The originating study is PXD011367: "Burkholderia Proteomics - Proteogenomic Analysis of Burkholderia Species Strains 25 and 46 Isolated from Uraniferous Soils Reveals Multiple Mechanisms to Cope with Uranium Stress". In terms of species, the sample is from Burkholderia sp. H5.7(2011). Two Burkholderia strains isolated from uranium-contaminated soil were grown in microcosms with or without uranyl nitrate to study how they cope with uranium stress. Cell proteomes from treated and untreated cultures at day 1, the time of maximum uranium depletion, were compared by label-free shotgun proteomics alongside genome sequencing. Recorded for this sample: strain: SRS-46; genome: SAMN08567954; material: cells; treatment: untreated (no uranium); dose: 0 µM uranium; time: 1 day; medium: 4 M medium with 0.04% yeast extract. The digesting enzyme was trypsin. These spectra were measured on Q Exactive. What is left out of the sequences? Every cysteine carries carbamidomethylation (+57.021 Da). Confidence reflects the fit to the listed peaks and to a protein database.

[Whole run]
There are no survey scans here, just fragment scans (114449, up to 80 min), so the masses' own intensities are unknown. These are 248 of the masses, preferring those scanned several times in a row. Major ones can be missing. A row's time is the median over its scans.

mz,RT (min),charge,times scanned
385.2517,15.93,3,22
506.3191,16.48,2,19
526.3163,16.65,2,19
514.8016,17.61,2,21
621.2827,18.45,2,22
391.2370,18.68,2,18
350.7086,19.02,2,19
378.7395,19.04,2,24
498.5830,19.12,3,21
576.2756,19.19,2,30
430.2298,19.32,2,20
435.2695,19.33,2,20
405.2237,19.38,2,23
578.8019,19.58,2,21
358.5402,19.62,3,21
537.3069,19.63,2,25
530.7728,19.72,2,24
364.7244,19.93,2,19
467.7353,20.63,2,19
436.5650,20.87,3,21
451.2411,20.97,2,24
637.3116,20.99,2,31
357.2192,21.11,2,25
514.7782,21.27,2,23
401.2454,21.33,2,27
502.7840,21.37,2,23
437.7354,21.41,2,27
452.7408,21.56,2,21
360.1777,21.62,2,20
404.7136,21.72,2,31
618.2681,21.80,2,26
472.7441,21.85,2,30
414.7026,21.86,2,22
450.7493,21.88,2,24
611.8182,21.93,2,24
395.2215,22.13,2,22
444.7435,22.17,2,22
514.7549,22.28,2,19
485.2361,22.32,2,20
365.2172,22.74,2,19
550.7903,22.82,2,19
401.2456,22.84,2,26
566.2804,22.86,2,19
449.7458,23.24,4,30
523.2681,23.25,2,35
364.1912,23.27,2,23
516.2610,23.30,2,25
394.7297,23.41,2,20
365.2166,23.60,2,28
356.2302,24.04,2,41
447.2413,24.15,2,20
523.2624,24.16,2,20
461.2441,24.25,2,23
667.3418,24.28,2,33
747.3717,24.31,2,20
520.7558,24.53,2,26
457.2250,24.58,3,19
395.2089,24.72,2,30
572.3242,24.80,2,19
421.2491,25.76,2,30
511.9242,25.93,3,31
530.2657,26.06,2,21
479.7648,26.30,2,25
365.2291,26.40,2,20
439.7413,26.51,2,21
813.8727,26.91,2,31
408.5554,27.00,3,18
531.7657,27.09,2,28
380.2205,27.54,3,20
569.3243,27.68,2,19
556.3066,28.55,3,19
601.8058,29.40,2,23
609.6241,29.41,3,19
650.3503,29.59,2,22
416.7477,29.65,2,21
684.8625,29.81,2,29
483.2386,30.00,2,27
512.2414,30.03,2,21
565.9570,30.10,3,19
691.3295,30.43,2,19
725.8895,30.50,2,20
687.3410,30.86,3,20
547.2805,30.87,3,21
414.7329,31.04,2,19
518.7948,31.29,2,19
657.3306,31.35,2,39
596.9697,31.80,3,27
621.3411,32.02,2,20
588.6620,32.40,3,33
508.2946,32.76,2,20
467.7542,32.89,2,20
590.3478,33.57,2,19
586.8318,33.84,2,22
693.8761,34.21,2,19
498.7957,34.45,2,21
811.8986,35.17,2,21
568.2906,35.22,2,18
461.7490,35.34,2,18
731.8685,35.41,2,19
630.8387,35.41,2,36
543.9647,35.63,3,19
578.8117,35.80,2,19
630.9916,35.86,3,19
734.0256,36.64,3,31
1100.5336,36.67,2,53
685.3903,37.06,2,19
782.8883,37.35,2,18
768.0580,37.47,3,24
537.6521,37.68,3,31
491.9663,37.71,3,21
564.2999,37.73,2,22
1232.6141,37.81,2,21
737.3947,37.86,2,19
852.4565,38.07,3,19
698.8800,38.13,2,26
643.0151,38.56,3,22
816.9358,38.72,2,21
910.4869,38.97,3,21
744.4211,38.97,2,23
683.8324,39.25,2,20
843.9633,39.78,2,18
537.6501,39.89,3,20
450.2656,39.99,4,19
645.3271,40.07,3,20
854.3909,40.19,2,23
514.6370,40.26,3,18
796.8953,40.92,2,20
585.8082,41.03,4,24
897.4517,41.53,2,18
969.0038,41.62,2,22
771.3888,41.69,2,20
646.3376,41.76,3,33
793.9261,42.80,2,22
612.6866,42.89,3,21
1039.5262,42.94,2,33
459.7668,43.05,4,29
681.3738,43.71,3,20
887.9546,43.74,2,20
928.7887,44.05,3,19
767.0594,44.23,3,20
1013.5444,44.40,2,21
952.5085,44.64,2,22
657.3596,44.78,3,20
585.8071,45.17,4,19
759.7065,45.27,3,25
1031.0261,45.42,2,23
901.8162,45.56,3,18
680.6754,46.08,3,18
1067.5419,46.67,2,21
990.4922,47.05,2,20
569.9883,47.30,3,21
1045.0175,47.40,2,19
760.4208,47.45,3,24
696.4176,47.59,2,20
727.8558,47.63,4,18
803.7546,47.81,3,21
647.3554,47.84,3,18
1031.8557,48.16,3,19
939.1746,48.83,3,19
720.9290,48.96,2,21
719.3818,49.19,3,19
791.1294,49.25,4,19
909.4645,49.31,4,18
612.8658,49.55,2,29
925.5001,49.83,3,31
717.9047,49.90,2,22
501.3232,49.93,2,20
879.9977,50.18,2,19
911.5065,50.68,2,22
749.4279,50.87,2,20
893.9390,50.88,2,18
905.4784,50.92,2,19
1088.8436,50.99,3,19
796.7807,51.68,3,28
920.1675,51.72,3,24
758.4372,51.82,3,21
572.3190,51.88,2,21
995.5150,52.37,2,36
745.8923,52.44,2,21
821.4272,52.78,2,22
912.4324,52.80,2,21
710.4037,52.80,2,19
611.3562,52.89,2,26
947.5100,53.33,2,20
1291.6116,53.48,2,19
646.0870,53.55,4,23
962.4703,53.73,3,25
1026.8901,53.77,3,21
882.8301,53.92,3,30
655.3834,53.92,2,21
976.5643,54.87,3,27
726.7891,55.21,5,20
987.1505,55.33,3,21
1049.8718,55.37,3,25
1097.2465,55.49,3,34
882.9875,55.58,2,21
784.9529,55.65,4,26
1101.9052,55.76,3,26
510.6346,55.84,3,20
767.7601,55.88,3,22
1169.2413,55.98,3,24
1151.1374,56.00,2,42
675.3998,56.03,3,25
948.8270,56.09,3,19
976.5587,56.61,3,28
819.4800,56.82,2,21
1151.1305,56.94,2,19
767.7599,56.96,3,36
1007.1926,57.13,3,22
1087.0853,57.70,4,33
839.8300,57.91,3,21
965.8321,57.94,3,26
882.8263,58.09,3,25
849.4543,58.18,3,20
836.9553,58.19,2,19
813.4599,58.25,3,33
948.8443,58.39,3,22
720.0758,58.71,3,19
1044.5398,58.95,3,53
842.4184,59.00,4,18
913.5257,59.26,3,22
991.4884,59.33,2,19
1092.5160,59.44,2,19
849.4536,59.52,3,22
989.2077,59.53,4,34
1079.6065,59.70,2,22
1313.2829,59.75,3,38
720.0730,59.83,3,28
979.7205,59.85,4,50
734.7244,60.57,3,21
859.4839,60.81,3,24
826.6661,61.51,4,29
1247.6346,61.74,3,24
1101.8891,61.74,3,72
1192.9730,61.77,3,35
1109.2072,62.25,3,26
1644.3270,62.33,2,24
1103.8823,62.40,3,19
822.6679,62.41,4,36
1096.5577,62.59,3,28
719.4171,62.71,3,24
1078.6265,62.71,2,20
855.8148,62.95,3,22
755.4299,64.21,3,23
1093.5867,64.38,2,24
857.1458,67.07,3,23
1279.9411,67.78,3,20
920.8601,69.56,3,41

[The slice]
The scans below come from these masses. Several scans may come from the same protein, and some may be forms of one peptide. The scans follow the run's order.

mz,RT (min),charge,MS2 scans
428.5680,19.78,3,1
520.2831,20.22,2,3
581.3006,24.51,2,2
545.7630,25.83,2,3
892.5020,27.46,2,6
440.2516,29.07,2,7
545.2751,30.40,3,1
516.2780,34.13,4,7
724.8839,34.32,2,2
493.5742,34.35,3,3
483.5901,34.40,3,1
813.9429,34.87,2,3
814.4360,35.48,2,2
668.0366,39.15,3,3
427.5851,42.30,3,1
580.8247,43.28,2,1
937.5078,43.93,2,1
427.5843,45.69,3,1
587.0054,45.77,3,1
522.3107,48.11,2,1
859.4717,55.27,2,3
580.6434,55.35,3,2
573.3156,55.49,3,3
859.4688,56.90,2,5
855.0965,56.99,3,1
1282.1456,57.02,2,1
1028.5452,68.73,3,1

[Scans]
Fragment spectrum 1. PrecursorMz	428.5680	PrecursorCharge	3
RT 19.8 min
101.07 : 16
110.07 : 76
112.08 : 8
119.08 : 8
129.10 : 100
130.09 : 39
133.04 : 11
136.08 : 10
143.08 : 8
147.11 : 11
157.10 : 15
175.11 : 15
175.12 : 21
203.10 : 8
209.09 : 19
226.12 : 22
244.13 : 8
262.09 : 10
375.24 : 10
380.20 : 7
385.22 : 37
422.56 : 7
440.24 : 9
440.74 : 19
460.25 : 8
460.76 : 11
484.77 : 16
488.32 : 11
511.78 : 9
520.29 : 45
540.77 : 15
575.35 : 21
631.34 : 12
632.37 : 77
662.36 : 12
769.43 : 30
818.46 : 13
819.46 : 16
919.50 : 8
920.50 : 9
Proposed peptide: DKAAQHGSLSIR as its M+1 isotope
Conf.: very strong, 99%
Fragment annotation:
y3: 375.24
y4: 488.32
y5: 575.35
y6: 632.37
y7: 769.43
y7++: 385.22
y9++: 484.77
y10++: 520.29
b2: 244.13
y8-H2O++: 440.24
y8-NH3++: 440.74
y10-NH3++: 511.78
b2-H2O: 226.12
precursor-NH3+++: 422.56
int. AA: 143.08
Imm-Q: 101.07
Imm-H: 110.07

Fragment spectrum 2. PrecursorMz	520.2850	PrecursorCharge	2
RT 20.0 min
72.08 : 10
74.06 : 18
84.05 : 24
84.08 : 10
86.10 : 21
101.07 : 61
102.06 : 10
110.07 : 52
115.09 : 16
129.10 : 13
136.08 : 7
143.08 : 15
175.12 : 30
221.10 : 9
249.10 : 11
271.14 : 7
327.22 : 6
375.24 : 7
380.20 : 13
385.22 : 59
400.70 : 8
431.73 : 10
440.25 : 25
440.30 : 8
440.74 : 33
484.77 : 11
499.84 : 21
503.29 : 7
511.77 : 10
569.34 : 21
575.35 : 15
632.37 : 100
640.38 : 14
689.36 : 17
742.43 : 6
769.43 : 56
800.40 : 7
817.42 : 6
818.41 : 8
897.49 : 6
Proposed peptide: AAQHGSLSIR
Conf.: very strong, 99%
Fragment annotation:
y1: 175.12
y3: 375.24
y5: 575.35
y6: 632.37
y7: 769.43
y7++: 385.22
y8: 897.49
y9++: 484.77
b2: 143.08
b3: 271.14
y8-H2O++: 440.25
y8-NH3++: 440.74
a2: 115.09
precursor-NH3++: 511.77
Imm-Q-NH3: 84.05
Imm-L/I: 86.10
Imm-Q: 101.07
Imm-H: 110.07
Probable second peptide in the scan: RAVIEATQGEERAK [z=3] - b3 327.22, b4 440.30, y4 503.29, b5 569.34, b6 640.38, y6 689.36, y7 817.42

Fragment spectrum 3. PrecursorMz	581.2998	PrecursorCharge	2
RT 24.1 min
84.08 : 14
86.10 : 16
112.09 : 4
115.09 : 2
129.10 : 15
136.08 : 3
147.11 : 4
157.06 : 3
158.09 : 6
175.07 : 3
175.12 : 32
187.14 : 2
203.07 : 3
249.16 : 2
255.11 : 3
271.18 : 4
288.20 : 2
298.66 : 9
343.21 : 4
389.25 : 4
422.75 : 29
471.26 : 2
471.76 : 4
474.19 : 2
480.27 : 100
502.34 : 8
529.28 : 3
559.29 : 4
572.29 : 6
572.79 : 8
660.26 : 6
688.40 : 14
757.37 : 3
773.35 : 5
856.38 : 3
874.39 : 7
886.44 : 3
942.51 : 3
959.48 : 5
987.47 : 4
Proposed peptide: SDDRGEITLR
Conf.: very strong, 99%
Fragment annotation:
y1: 175.12
y2: 288.20
y3: 389.25
y4: 502.34
y6: 688.40
y7++: 422.75
y8++: 480.27
b2: 203.07
b4: 474.19
b6: 660.26
b7: 773.35
b8: 874.39
b9: 987.47
y1-NH3: 158.09
y2-NH3: 271.18
y8-NH3: 942.51
y8-H2O++: 471.26
y8-NH3++: 471.76
b8-H2O: 856.38
a2: 175.07
a9: 959.48
precursor-H2O++: 572.29
precursor-NH3++: 572.79
Imm-L/I: 86.10
Imm-R-NH3: 112.09

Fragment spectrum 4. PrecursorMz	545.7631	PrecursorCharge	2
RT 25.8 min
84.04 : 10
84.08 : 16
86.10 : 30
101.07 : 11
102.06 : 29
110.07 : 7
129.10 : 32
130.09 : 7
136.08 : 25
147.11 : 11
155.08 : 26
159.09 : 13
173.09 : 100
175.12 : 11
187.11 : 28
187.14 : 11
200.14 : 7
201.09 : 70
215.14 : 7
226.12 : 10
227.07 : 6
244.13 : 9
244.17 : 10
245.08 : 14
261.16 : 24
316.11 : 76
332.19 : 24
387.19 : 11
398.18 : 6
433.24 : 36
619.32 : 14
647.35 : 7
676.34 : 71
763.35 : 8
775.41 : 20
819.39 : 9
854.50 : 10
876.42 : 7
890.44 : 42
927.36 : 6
Proposed peptide: AEDVGWTANK
Conf.: very strong, 99%
Fragment annotation:
y1: 147.11
y2: 261.16
y3: 332.19
y4: 433.24
y5: 619.32
y6: 676.34
y7: 775.41
y8: 890.44
b2: 201.09
b3: 316.11
y1-H2O: 129.10
y1-NH3: 130.09
a2: 173.09
int. ED-H2O: 227.07
int. ED: 245.08
Imm-E-H2O: 84.04
Imm-K-NH3: 84.08
Imm-E: 102.06
Imm-W: 159.09

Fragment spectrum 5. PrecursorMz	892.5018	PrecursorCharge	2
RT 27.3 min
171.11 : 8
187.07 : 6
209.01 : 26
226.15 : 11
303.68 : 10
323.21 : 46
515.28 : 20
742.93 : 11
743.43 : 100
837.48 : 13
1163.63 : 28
Proposed peptide: no reliable match

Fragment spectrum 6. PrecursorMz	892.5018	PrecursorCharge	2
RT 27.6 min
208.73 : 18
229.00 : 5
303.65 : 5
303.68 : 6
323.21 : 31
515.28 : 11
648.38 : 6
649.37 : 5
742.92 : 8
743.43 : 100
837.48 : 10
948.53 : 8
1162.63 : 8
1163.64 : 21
Proposed peptide: no peptide assigned

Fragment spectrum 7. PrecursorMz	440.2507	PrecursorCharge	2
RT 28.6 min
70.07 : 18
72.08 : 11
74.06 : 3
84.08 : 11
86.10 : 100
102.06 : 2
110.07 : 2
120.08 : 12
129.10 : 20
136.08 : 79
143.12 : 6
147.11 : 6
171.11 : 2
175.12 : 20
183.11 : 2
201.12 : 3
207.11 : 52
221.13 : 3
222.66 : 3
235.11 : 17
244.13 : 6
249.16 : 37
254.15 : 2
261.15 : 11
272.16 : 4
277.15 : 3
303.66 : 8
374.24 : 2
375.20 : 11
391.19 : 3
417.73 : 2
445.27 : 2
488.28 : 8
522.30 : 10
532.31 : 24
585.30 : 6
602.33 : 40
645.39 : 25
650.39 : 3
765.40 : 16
Proposed peptide: AYISALNK
Conf.: very strong, 99%
Fragment annotation:
y1: 147.11
y2: 261.15
y3: 374.24
y4: 445.27
y5: 532.31
y6: 645.39
b2: 235.11
y1-H2O: 129.10
y2-NH3: 244.13
a2: 207.11
int. IS-H2O: 183.11
int. IS: 201.12
int. YI-CO: 249.16
int. ISA-H2O: 254.15
int. ISA: 272.16
int. YI: 277.15
Imm-K-NH3: 84.08
Imm-L/I: 86.10
Imm-Y: 136.08

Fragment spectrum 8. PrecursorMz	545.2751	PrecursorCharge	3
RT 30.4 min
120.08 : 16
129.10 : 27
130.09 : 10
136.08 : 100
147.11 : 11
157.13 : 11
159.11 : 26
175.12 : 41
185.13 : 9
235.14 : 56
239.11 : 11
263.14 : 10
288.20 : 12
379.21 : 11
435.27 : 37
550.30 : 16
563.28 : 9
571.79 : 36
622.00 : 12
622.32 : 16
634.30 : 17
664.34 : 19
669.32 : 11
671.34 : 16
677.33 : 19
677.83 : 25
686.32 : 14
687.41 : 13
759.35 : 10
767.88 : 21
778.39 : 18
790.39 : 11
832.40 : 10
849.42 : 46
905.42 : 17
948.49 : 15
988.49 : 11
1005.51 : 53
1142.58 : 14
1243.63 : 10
Proposed peptide: VYQTHGVANNDFLR
Conf.: very strong, 99%
Fragment annotation:
y1: 175.12
y2: 288.20
y3: 435.27
y4: 550.30
y5: 664.34
y6: 778.39
y7: 849.42
y8: 948.49
y9: 1005.51
y10: 1142.58
y10++: 571.79
y11: 1243.63
y11++: 622.32
y13++: 767.88
b2: 263.14
b6: 686.32
y7-NH3: 832.40
y9-NH3: 988.49
y10-NH3++: 563.28
y12-H2O++: 677.33
y12-NH3++: 677.83
a2: 235.14
int. TH: 239.11
Imm-F: 120.08
Imm-Y: 136.08

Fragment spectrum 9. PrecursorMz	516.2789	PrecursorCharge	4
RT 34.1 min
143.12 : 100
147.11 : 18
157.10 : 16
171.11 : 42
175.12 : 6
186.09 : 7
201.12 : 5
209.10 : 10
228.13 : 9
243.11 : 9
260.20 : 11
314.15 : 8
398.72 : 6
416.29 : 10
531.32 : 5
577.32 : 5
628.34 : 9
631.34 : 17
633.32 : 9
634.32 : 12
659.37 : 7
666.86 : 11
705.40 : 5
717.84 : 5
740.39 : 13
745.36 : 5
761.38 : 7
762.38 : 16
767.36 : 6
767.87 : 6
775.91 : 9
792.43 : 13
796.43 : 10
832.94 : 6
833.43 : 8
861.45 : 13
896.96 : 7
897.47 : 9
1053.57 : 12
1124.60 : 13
Proposed peptide: AVVGANAFAHASGIHQDGVLK
Conf.: very strong, 99%
Fragment annotation:
y1: 147.11
y2: 260.20
y4: 416.29
y5: 531.32
y6: 659.37
y7: 796.43
y7++: 398.72
y10: 1053.57
y11: 1124.60
y12++: 631.34
y13++: 666.86
y14++: 740.39
y15++: 775.91
y18++: 896.96
b2: 171.11
a2: 143.12
int. VG: 157.10
int. AN: 186.09
int. AH: 209.10
int. VGA: 228.13
int. GAN: 243.11
int. GANA: 314.15
y18++ isotope: 897.47

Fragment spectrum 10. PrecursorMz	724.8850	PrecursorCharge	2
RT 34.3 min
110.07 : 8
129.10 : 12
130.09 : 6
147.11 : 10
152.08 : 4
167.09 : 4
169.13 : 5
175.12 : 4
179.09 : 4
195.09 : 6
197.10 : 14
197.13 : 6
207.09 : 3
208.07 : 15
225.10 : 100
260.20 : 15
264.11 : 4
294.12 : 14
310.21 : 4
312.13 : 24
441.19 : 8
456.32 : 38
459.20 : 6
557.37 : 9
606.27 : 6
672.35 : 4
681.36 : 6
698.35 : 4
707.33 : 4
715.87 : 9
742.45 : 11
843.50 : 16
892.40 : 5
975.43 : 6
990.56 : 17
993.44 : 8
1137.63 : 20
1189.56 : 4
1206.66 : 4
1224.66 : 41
Proposed peptide: SHSFFTGQTPVLK
Conf.: very strong, 99%
Fragment annotation:
y1: 147.11
y2: 260.20
y4: 456.32
y5: 557.37
y7: 742.45
y8: 843.50
y9: 990.56
y10: 1137.63
y11: 1224.66
y12++: 681.36
b2: 225.10
b3: 312.13
b4: 459.20
b5: 606.27
b8: 892.40
b9: 993.44
b11: 1189.56
y1-H2O: 129.10
y1-NH3: 130.09
y11-H2O: 1206.66
y12-H2O++: 672.35
b2-H2O: 207.09
b3-H2O: 294.12
b4-H2O: 441.19
b9-H2O: 975.43
a2: 197.10
precursor-H2O++: 715.87
int. PV-CO: 169.13
int. PV: 197.13
int. PVL: 310.21
Imm-H: 110.07

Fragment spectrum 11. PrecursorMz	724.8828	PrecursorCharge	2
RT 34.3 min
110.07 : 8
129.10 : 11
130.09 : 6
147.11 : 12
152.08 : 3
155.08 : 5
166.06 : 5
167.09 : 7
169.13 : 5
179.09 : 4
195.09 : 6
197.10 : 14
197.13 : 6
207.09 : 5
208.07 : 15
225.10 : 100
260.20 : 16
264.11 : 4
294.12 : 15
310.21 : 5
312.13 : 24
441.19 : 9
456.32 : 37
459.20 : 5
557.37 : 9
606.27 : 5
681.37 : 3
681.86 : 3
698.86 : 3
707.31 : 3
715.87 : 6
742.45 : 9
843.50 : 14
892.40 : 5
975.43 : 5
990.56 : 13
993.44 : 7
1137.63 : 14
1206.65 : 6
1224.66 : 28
The same precursor as scan 10 and at about the same time. Shared peaks include scan 10's y4, y5, y7, y8, y9, y10, y11 and y12++.
Proposed peptide: SHSFFTGQTPVLK
Conf.: very strong, 99%
Fragment annotation:
y1: 147.11
y2: 260.20
y4: 456.32
y5: 557.37
y7: 742.45
y8: 843.50
y9: 990.56
y10: 1137.63
y11: 1224.66
y12++: 681.37
b2: 225.10
b3: 312.13
b4: 459.20
b5: 606.27
b6: 707.31
b8: 892.40
b9: 993.44
y1-H2O: 129.10
y1-NH3: 130.09
y11-H2O: 1206.65
b2-H2O: 207.09
b3-H2O: 294.12
b4-H2O: 441.19
b9-H2O: 975.43
a2: 197.10
precursor-H2O++: 715.87
int. PV-CO: 169.13
int. PV: 197.13
int. PVL: 310.21
Imm-H: 110.07
y12++ isotope: 681.86

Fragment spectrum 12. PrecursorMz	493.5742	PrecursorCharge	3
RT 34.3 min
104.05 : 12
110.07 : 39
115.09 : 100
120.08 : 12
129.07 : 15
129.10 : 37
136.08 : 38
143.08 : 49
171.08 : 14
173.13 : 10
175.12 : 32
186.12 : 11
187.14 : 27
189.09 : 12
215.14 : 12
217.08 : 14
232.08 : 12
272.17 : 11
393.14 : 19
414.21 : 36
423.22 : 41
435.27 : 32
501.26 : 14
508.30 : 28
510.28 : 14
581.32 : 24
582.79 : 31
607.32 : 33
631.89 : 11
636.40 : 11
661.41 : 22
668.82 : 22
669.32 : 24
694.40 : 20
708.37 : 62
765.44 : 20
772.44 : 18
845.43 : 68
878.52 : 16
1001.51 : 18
Proposed peptide: AAGDYGVHTGDIFR
Conf.: very strong, 99%
Fragment annotation:
y1: 175.12
y3: 435.27
y5: 607.32
y6: 708.37
y7: 845.43
y7++: 423.22
y9: 1001.51
y9++: 501.26
y10++: 582.79
y12++: 668.82
b2: 143.08
y7-H2O++: 414.21
a2: 115.09
int. AG: 129.07
int. GDYG: 393.14
Imm-H: 110.07
Imm-F: 120.08
Imm-Y: 136.08
y12++ isotope: 669.32

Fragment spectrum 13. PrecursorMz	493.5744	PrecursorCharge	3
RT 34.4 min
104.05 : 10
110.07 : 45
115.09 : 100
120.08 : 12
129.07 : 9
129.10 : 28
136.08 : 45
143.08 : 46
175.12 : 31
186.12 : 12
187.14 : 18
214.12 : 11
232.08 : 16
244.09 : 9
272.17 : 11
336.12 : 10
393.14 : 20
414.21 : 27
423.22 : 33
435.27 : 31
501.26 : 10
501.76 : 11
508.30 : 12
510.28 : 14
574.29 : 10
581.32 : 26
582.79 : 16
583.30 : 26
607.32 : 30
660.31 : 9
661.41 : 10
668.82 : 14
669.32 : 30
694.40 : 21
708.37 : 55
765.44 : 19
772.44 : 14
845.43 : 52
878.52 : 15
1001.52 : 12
The same precursor as scan 12 and at about the same time. Shared peaks include scan 12's y5, y6, y7, y7++, y9, y9++, y10++ and y12++.
Proposed peptide: AAGDYGVHTGDIFR
Conf.: very strong, 99%
Fragment annotation:
y1: 175.12
y3: 435.27
y5: 607.32
y6: 708.37
y7: 845.43
y7++: 423.22
y9: 1001.52
y9++: 501.26
y10++: 582.79
y12++: 668.82
b2: 143.08
y7-H2O++: 414.21
a2: 115.09
int. AG: 129.07
int. AGD: 244.09
int. GDY: 336.12
int. GDYG: 393.14
Imm-H: 110.07
Imm-F: 120.08
Imm-Y: 136.08
y9++ isotope: 501.76

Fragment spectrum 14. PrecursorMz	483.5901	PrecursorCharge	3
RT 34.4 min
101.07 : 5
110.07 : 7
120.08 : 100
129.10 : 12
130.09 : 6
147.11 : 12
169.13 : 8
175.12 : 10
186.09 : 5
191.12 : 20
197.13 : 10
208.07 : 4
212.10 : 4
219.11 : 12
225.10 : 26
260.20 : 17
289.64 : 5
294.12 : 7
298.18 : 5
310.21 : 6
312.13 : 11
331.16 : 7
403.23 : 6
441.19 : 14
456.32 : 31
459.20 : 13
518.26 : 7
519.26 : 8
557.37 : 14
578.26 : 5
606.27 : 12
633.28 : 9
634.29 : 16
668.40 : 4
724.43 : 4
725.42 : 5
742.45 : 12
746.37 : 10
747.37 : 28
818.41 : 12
Same neutral mass as scan 11, at another charge and at about the same time. Shared peaks include that scan's b3, b4, b5, y1, y2, y4, y5 and y7.
Proposed peptide: SHSFFTGQTPVLK
Conf.: very strong, 99%
Fragment annotation:
y1: 147.11
y2: 260.20
y4: 456.32
y5: 557.37
y7: 742.45
b2: 225.10
b3: 312.13
b4: 459.20
b5: 606.27
y1-H2O: 129.10
y1-NH3: 130.09
y6-NH3: 668.40
y7-H2O: 724.43
y7-NH3: 725.42
b3-H2O: 294.12
b4-H2O: 441.19
int. PV-CO: 169.13
int. GQ: 186.09
int. PV: 197.13
int. TPV: 298.18
int. PVL: 310.21
Imm-Q: 101.07
Imm-H: 110.07
Imm-F: 120.08

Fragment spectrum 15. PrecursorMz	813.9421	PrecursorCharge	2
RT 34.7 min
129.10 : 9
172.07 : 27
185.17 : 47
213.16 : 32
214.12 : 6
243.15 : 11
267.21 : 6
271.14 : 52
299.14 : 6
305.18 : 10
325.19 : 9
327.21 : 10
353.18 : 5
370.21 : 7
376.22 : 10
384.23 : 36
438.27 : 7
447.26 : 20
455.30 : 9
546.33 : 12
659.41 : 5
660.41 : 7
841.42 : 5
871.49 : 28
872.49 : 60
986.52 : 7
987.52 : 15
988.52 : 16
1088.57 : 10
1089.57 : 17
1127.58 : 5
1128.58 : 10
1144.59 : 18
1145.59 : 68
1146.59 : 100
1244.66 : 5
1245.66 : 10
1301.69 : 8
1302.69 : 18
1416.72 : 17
Proposed peptide: IVNGVGTDPDIVAASAK
Conf.: very strong, 99%
Fragment annotation:
y3: 305.18
y4: 376.22
y5: 447.26
y6: 546.33
y7: 659.41
y9: 871.49
y10: 986.52
y12: 1144.59
b2: 213.16
b3: 327.21
b4: 384.23
y1-H2O: 129.10
a2: 185.17
int. GVG: 214.12
int. VNG: 271.14
int. VNGV: 370.21

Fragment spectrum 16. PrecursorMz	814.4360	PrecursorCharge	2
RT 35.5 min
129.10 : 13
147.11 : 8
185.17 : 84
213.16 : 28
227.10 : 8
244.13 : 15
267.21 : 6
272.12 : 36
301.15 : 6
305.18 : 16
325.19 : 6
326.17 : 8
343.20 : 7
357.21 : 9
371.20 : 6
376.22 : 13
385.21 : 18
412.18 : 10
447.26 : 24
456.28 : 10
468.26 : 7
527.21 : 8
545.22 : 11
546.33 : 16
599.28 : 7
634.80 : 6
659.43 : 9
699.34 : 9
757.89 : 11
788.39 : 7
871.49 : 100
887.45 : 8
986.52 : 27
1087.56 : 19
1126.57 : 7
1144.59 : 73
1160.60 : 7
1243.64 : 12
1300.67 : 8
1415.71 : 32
Relative to scan 15, this peptide measures about 0.99 Da heavier. Recurring here: scan 15's b2, y3, y4, y5, y6, y9, y10 and y12. Moved by the same mass: that scan's b4 to 385.21.
Proposed peptide: IVN[+0.9840]GVGTDPDIVAASAK
Conf.: very strong, 99%
Fragment annotation:
y1: 147.11
y3: 305.18
y4: 376.22
y5: 447.26
y6: 546.33
y9: 871.49
y10: 986.52
y11: 1087.56
y12: 1144.59
y13: 1243.64
y14: 1300.67
y15: 1415.71
y16++: 757.89
b2: 213.16
b4: 385.21
y1-H2O: 129.10
y12-H2O: 1126.57
y15-H2O++: 699.34
a2: 185.17
a4: 357.21
int. VN[+0.9840]G: 272.12
int. AASA: 301.15
int. PDI: 326.17
int. VN[+0.9840]GV: 371.20

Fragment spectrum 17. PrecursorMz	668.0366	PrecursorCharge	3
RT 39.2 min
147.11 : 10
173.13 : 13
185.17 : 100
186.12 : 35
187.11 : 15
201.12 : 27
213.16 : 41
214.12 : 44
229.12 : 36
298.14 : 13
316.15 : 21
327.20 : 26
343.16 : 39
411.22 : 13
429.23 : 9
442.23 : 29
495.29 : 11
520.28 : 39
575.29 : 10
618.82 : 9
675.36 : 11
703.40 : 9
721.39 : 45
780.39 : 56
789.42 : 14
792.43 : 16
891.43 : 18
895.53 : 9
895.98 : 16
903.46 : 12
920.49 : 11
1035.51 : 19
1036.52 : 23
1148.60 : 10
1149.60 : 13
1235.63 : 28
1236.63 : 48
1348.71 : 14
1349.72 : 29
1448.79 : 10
Proposed peptide: IVNVEVISLDQAPEGYKK
Conf.: very strong, 99%
Fragment annotation:
y1: 147.11
y4: 495.29
y6: 721.39
y7: 792.43
y8: 920.49
y9: 1035.51
y10: 1148.60
y11: 1235.63
y12: 1348.71
b2: 213.16
b3: 327.20
y8-NH3: 903.46
a2: 185.17
int. IS-CO: 173.13
int. VN-CO: 186.12
int. IS: 201.12
int. VN: 214.12
int. VE: 229.12
int. APE: 298.14
int. SLD: 316.15
int. NVE: 343.16
int. EVIS: 429.23
int. VNVE: 442.23
int. PEGYK: 575.29
y9 isotope: 1036.52
y10 isotope: 1149.60

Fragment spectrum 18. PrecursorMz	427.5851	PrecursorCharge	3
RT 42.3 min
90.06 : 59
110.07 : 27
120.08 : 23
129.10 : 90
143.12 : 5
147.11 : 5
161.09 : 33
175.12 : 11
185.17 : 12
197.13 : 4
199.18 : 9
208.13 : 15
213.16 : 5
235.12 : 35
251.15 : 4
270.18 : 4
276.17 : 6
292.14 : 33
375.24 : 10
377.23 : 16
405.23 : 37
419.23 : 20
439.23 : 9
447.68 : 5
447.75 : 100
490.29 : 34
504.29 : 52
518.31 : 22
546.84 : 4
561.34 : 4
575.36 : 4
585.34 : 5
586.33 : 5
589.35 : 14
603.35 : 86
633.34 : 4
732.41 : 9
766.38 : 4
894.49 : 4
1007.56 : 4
Proposed peptide: KFVIDPHGLLAA
Conf.: very strong, 99%
Fragment annotation:
y1: 90.06
y2: 161.09
b2: 276.17
b3: 375.24
b5: 603.35
b7++: 419.23
b8: 894.49
b8++: 447.75
b9: 1007.56
b9++: 504.29
b5-H2O: 585.34
b5-NH3: 586.33
b8-NH3++: 439.23
a5: 575.36
int. VI-CO: 185.17
int. VI: 213.16
int. PH: 235.12
int. PHG: 292.14
int. PHGL: 405.23
int. PHGLL: 518.31
int. PHGLLA: 589.35
Imm-H: 110.07
Imm-F: 120.08

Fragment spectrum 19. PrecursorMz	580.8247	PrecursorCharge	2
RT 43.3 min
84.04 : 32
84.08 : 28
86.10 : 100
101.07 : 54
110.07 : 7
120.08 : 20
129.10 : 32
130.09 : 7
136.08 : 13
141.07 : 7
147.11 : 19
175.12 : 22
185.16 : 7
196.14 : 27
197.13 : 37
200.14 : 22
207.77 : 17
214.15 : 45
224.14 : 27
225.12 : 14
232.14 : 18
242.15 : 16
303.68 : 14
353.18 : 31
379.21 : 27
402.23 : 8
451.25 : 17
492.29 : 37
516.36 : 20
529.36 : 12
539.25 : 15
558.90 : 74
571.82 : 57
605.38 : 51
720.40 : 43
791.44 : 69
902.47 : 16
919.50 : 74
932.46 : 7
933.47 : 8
Proposed peptide: QLQADLLFGR
Conf.: very strong, 99%
Fragment annotation:
y1: 175.12
y2: 232.14
y3: 379.21
y4: 492.29
y5: 605.38
y6: 720.40
y7: 791.44
y8: 919.50
b2: 242.15
y8-NH3: 902.47
y8-H2O++: 451.25
b2-H2O: 224.14
b2-NH3: 225.12
b3-NH3: 353.18
b5-NH3: 539.25
a1: 101.07
a2: 214.15
precursor-H2O++: 571.82
Imm-Q-NH3: 84.04
Imm-L/I: 86.10
Imm-F: 120.08

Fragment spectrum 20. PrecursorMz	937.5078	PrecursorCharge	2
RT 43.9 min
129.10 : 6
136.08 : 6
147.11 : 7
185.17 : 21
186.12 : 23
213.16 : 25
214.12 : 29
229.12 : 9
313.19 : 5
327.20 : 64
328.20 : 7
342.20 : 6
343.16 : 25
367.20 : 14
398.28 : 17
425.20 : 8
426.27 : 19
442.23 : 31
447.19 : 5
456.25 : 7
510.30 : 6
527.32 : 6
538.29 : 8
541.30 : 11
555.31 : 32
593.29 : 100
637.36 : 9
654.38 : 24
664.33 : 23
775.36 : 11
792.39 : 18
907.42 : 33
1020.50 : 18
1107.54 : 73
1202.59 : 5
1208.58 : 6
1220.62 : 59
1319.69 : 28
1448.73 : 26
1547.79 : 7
Compared with scan 17, this peptide measures about 128.09 Da lighter. Recurring here: scan 17's b2, b3 and y1. Moved by the same mass: scan 17's y4 to 367.20 (y3 here), y6 to 593.29 (y5 here), y7 to 664.33 (y6 here), y8 to 792.39 (y7 here), y9 to 907.42 (y8 here).
Proposed peptide: IVNVEVISLDQAPEGYK
Conf.: very strong, 99%
Fragment annotation:
y1: 147.11
y3: 367.20
y5: 593.29
y6: 664.33
y7: 792.39
y8: 907.42
y9: 1020.50
y10: 1107.54
y11: 1220.62
y12: 1319.69
y13: 1448.73
y14: 1547.79
b2: 213.16
b3: 327.20
b4: 426.27
b5: 555.31
b6: 654.38
y1-H2O: 129.10
y7-NH3: 775.36
b5-NH3: 538.29
b6-NH3: 637.36
a2: 185.17
a4: 398.28
a5: 527.32
int. VN-CO: 186.12
int. VN: 214.12
int. VE: 229.12
int. VNV: 313.19
int. EVI: 342.20
int. NVE: 343.16
int. VNVE: 442.23
int. PEGY: 447.19
Imm-Y: 136.08

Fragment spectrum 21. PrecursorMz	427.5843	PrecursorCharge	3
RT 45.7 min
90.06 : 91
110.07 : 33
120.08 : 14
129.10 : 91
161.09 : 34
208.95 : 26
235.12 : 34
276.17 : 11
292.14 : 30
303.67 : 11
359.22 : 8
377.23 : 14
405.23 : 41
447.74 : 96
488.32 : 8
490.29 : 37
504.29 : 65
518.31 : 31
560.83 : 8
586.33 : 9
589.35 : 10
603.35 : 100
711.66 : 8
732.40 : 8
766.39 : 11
The same precursor as scan 18, but 3 min later. Recurring here: that scan's b2, b5, b8++, b9++, y1 and y2.
Proposed peptide: KFVIDPHGLLAA
Conf.: very strong, 99%
Fragment annotation:
y1: 90.06
y2: 161.09
b2: 276.17
b4: 488.32
b5: 603.35
b8++: 447.74
b9++: 504.29
b10++: 560.83
b5-NH3: 586.33
int. PH: 235.12
int. PHG: 292.14
int. PHGL: 405.23
int. PHGLL: 518.31
int. PHGLLA: 589.35
Imm-H: 110.07
Imm-F: 120.08

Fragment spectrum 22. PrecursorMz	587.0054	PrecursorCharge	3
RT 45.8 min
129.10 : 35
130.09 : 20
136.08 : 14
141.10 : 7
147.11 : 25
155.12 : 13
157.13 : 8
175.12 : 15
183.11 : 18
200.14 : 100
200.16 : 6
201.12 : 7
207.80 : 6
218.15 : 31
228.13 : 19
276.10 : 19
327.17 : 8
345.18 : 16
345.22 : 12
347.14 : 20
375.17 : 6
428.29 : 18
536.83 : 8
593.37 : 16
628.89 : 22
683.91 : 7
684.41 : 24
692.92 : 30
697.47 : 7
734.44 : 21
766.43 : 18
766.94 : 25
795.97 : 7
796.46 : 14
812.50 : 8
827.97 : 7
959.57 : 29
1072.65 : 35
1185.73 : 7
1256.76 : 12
Proposed peptide: NLM[+15.9949]QAILFDRLPIAK
Conf.: very strong, 99%
Fragment annotation:
y1: 147.11
y2: 218.15
y4: 428.29
y6: 697.47
y7: 812.50
y8: 959.57
y9: 1072.65
y9++: 536.83
y10: 1185.73
y10++: 593.37
y11: 1256.76
y11++: 628.89
y12++: 692.92
y13++: 766.43
b2: 228.13
b3: 375.17
y1-H2O: 129.10
y1-NH3: 130.09
y2-NH3: 201.12
y12-H2O++: 683.91
y12-NH3++: 684.41
y13-CH4SO++: 734.44
a2: 200.14
int. M[+15.9949]Q: 276.10
int. M[+15.9949]QA: 347.14

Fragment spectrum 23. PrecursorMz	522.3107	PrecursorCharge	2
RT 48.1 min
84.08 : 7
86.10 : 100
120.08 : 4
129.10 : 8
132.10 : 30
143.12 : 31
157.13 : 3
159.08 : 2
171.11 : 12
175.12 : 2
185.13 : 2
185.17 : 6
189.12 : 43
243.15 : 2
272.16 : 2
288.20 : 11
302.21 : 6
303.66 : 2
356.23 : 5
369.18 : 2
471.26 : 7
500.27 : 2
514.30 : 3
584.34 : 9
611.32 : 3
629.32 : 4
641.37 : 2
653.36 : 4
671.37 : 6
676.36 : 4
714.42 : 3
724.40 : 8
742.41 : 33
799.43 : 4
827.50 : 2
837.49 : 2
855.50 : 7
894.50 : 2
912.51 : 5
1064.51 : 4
Proposed peptide: GGKLDLSALGL
Conf.: very strong, 99%
Fragment annotation:
y1: 132.10
y2: 189.12
y3: 302.21
b3: 243.15
b4: 356.23
b5: 471.26
b6: 584.34
b7: 671.37
b8: 742.41
b9: 855.50
b10: 912.51
y2-H2O: 171.11
b7-H2O: 653.36
b8-H2O: 724.40
b9-H2O: 837.49
b10-H2O: 894.50
a8: 714.42
a9: 827.50
int. AL-CO: 157.13
int. SA: 159.08
int. AL: 185.13
int. LSA: 272.16
Imm-K-NH3: 84.08
Imm-L/I: 86.10

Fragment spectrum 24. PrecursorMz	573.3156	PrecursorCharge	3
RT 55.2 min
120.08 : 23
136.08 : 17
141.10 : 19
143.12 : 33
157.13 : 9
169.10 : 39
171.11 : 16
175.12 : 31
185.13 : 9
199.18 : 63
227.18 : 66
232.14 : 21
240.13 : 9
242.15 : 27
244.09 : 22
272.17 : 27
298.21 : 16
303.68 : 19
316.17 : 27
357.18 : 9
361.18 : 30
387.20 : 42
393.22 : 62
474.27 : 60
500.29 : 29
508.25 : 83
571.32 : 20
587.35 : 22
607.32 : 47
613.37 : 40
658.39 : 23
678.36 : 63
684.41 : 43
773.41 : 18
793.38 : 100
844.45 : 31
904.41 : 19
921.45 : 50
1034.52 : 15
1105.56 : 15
Proposed peptide: LLAPAFALQDAVDAFR
Conf.: very strong, 99%
Fragment annotation:
y1: 175.12
y3: 393.22
y4: 508.25
y5: 607.32
y6: 678.36
y7: 793.38
y8: 921.45
y9: 1034.52
y10: 1105.56
b2: 227.18
b3: 298.21
b6: 613.37
b7: 684.41
y8-NH3: 904.41
a2: 199.18
int. AP-CO: 141.10
int. LA-CO: 157.13
int. AP: 169.10
int. LA: 185.13
int. APA: 240.13
int. QD: 244.09
int. PAF: 316.17
int. LQD: 357.18
int. APAF: 387.20
int. PAFAL: 500.29
Imm-F: 120.08
Probable second peptide in the scan: AVALYAEGVADAILEGR [z=3] - b2 171.11, y2 232.14, b3 242.15, y3 361.18, y4 474.27, y5 587.35, y6 658.39, y8 844.45

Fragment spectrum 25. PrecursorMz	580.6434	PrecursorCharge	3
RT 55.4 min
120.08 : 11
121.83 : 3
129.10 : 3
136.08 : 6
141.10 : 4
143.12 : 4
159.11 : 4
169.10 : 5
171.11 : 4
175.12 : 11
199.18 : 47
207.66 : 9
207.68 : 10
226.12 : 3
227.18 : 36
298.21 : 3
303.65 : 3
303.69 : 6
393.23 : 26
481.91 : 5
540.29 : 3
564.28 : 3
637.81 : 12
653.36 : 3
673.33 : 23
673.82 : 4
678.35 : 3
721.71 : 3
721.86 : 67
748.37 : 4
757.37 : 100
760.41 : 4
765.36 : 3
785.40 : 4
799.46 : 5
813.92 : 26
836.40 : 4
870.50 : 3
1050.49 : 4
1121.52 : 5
Compared with scan 24, the neutral mass is about 21.98 Da heavier. The peaks in common include scan 24's b2, b3, y1, y3 and y6.
Proposed peptide: LLAPAFALQDAVDAFR with a sodium ion in place of a proton (+21.982 Da) (unlocalised)
Conf.: strong, 90%
Fragment annotation:
y1: 175.12
y3: 393.23
y6: 678.35
y10++: 564.28
y11++: 637.81
y12++: 673.33
y13++: 721.86
y14++: 757.37
y15++: 813.92
b2: 227.18
b3: 298.21
y14-H2O++: 748.37
a2: 199.18
int. AP-CO: 141.10
int. AV-CO: 143.12
int. AP: 169.10
int. AV: 171.11
Imm-F: 120.08

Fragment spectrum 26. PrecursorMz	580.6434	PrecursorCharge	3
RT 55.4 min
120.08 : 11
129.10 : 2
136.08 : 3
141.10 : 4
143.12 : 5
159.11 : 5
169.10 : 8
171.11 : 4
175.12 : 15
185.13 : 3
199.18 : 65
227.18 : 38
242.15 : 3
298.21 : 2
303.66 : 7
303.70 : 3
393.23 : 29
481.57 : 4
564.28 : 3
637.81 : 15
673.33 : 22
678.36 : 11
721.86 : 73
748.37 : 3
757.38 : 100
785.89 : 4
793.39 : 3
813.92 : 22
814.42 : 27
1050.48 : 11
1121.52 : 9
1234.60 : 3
The same precursor as scan 25 and at about the same time. The peaks in common include scan 25's y3, y6, y10++, y11++, y12++, y13++, y14++ and y15++.
Proposed peptide: LLAPAFALQDAVDAFR plus a sodium ion in place of a proton (+21.982 Da), site not determined
Conf.: strong, 90%
Fragment annotation:
y1: 175.12
y3: 393.23
y6: 678.36
y10++: 564.28
y11++: 637.81
y12++: 673.33
y13++: 721.86
y13+++: 481.57
y14++: 757.38
y15++: 813.92
b2: 227.18
b3: 298.21
y14-H2O++: 748.37
a2: 199.18
int. AP-CO: 141.10
int. AV-CO: 143.12
int. AP: 169.10
int. AV: 171.11
int. LA: 185.13
int. LQ: 242.15
Imm-F: 120.08
y15++ isotope: 814.42

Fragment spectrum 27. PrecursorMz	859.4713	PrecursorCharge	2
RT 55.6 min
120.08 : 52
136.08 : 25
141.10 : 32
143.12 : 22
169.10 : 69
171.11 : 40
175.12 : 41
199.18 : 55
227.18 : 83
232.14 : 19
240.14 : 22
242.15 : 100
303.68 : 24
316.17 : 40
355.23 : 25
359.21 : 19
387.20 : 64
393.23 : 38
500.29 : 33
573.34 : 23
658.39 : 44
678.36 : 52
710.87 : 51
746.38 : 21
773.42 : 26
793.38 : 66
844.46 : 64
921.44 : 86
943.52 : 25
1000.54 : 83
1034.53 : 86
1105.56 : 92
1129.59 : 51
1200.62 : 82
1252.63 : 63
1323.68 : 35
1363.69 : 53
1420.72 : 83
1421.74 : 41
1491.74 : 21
The same neutral mass as scan 24, at another charge and at about the same time. Recurring here: scan 24's b2, y1, y3, y6, y7, y8, y9 and y10.
Proposed peptide: LLAPAFALQDAVDAFR
Conf.: very strong, 99%
Fragment annotation:
y1: 175.12
y3: 393.23
y6: 678.36
y7: 793.38
y8: 921.44
y9: 1034.53
y10: 1105.56
y11: 1252.63
y12: 1323.68
y13: 1420.72
y13++: 710.87
y14: 1491.74
y14++: 746.38
b2: 227.18
a2: 199.18
int. AP-CO: 141.10
int. AV-CO: 143.12
int. AP: 169.10
int. AV: 171.11
int. APA: 240.14
int. LQ: 242.15
int. PAF: 316.17
int. APAF: 387.20
int. PAFAL: 500.29
Imm-F: 120.08

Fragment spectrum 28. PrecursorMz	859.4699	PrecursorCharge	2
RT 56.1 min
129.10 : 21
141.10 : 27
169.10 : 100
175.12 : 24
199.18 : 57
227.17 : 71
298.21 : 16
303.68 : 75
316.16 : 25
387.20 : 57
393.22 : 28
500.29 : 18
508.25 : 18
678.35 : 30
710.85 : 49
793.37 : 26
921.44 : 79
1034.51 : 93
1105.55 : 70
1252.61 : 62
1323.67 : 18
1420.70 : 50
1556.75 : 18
The same neutral mass as scan 24, in a different charge state. Shared peaks include that scan's y1, y3, y4, y6, y7, y8, y9 and y10.
Proposed peptide: LLAPAFALQDAVDAFR
Conf.: very strong, 99%
Fragment annotation:
y1: 175.12
y3: 393.22
y4: 508.25
y6: 678.35
y7: 793.37
y8: 921.44
y9: 1034.51
y10: 1105.55
y11: 1252.61
y12: 1323.67
y13: 1420.70
y13++: 710.85
b2: 227.17
b3: 298.21
a2: 199.18
int. AP-CO: 141.10
int. AP: 169.10
int. PAF: 316.16
int. APAF: 387.20

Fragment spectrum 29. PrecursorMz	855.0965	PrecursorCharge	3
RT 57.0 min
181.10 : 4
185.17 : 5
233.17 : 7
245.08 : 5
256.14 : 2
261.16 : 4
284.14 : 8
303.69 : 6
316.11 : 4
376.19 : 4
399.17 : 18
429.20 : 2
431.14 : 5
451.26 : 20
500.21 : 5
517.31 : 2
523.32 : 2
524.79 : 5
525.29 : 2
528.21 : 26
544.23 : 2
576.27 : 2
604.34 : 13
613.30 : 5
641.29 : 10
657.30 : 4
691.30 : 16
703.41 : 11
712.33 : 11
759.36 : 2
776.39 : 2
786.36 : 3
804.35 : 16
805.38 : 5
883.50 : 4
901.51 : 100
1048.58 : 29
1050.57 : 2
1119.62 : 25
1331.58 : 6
Proposed peptide: LFDEADIPWDEIAFPTVSQTLR
Conf.: very strong, 99%
Fragment annotation:
y4: 517.31
y5: 604.34
y6: 703.41
y8: 901.51
y8++: 451.26
y9: 1048.58
y9++: 524.79
y10: 1119.62
b2: 261.16
b3: 376.19
b5: 576.27
b6: 691.30
b11: 1331.58
y8-H2O: 883.50
a2: 233.17
int. DE: 245.08
int. PW-CO: 256.14
int. PW: 284.14
int. DEA: 316.11
int. PWD: 399.17
int. EADI: 429.20
int. DEAD: 431.14
int. PWDE: 528.21
int. PWDEI: 641.29
int. PWDEIA: 712.33

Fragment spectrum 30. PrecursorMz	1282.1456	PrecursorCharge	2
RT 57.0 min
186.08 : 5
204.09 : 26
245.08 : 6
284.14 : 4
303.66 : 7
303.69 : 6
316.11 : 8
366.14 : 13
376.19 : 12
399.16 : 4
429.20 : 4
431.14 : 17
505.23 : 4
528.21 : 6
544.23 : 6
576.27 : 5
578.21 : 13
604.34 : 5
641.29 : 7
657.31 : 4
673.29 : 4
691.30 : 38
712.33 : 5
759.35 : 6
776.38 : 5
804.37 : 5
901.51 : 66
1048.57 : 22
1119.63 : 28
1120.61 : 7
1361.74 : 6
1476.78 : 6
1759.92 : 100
The same neutral mass as scan 29, at another charge and at about the same time. Shared peaks include scan 29's b3, b5, b6, y5, y8, y9 and y10.
Proposed peptide: LFDEADIPWDEIAFPTVSQTLR
Conf.: very strong, 99%
Fragment annotation:
y5: 604.34
y8: 901.51
y9: 1048.57
y10: 1119.63
y12: 1361.74
y13: 1476.78
y15: 1759.92
b3: 376.19
b4: 505.23
b5: 576.27
b6: 691.30
b7: 804.37
b6-H2O: 673.29
a7: 776.38
int. DE: 245.08
int. PW: 284.14
int. DEA: 316.11
int. PWD: 399.16
int. EADI: 429.20
int. DEAD: 431.14
int. PWDEI: 641.29
int. PWDEIA: 712.33

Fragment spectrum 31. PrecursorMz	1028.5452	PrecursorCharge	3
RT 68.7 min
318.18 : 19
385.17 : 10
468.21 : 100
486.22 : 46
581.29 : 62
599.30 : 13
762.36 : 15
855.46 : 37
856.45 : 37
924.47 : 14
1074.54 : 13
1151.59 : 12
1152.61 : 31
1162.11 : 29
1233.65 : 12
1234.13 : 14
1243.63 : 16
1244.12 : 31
Proposed peptide: unassigned

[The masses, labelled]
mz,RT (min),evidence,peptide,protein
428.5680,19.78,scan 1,DKAAQHGSLSIR as its M+1 isotope,Aldehyde dismutase (A0A0J5X4L9)
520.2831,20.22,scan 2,AAQHGSLSIR,Aldehyde dismutase (A0A0J5X4L9)
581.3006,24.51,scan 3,SDDRGEITLR,Peroxidase (A0A117WQC0)
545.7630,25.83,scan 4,AEDVGWTANK,leuA
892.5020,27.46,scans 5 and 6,not assigned,-
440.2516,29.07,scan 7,AYISALNK,leuA
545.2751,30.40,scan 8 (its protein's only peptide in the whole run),VYQTHGVANNDFLR,Branched-chain amino acid ABC transporter substrate-binding protein (A0A2S8IYZ3) (rests on one peptide)
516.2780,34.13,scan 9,AVVGANAFAHASGIHQDGVLK,leuA
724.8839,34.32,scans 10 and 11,SHSFFTGQTPVLK,Aldehyde dismutase (A0A0J5X4L9)
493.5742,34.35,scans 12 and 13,AAGDYGVHTGDIFR,ADP-ribose pyrophosphatase (A0AAW3NEJ0)
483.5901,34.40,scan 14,SHSFFTGQTPVLK,Aldehyde dismutase (A0A0J5X4L9)
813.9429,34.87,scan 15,IVNGVGTDPDIVAASAK,leuA
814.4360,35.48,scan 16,IVN[+0.9840]GVGTDPDIVAASAK,leuA
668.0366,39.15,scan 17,IVNVEVISLDQAPEGYKK,Aldehyde dismutase (A0A0J5X4L9)
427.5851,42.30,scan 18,KFVIDPHGLLAA,Aldehyde dismutase (A0A0J5X4L9)
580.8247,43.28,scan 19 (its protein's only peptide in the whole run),QLQADLLFGR,DUF3574 domain-containing protein (A0A1B4PSN8) (rests on one peptide)
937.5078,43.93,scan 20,IVNVEVISLDQAPEGYK,Aldehyde dismutase (A0A0J5X4L9)
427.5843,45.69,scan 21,KFVIDPHGLLAA,Aldehyde dismutase (A0A0J5X4L9)
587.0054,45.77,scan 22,NLM[+15.9949]QAILFDRLPIAK,Aldehyde dismutase (A0A0J5X4L9)
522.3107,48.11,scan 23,GGKLDLSALGL,Peroxidase (A0A117WQC0)
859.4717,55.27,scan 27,LLAPAFALQDAVDAFR,Peroxidase (A0A117WQC0)
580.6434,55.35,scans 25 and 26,LLAPAFALQDAVDAFR + a sodium ion in place of a proton (+21.982 Da) (site open),Peroxidase (A0A117WQC0)
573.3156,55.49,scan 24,LLAPAFALQDAVDAFR,Peroxidase (A0A117WQC0)
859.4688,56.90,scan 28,LLAPAFALQDAVDAFR,Peroxidase (A0A117WQC0)
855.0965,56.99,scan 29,LFDEADIPWDEIAFPTVSQTLR,ADP-ribose pyrophosphatase (A0AAW3NEJ0)
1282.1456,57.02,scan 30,LFDEADIPWDEIAFPTVSQTLR,ADP-ribose pyrophosphatase (A0AAW3NEJ0)
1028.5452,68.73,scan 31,not assigned,-

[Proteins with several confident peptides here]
- Scans 1, 2, 10, 11, 14, 17, 18, 20, 21 and 22: 7 peptides of Aldehyde dismutase (VL15_04250, A0A0J5X4L9, Burkholderia cepacia). These scans cover residues 312-323, 331-343, 347-379 and 387-398 of its 398 residues.
- Scans 3, 23, 24, 25, 26, 27 and 28: 3 peptides of Peroxidase (WI38_04575, A0A117WQC0, Burkholderia ubonensis). These scans cover residues 90-99, 106-121 and 283-293 of its 293 residues.
- Scans 4, 7, 9, 15 and 16: 4 peptides of 2-isopropylmalate synthase (leuA, A0A0J5WR82, Burkholderia cepacia). These scans cover residues 287-307, 317-326 and 477-501 of its 514 residues.
- Scans 12, 13, 29 and 30: 2 peptides of ADP-ribose pyrophosphatase (WK53_27005, A0AAW3NEJ0, Burkholderia ubonensis). These scans cover residues 135-156 and 163-176 of its 181 residues.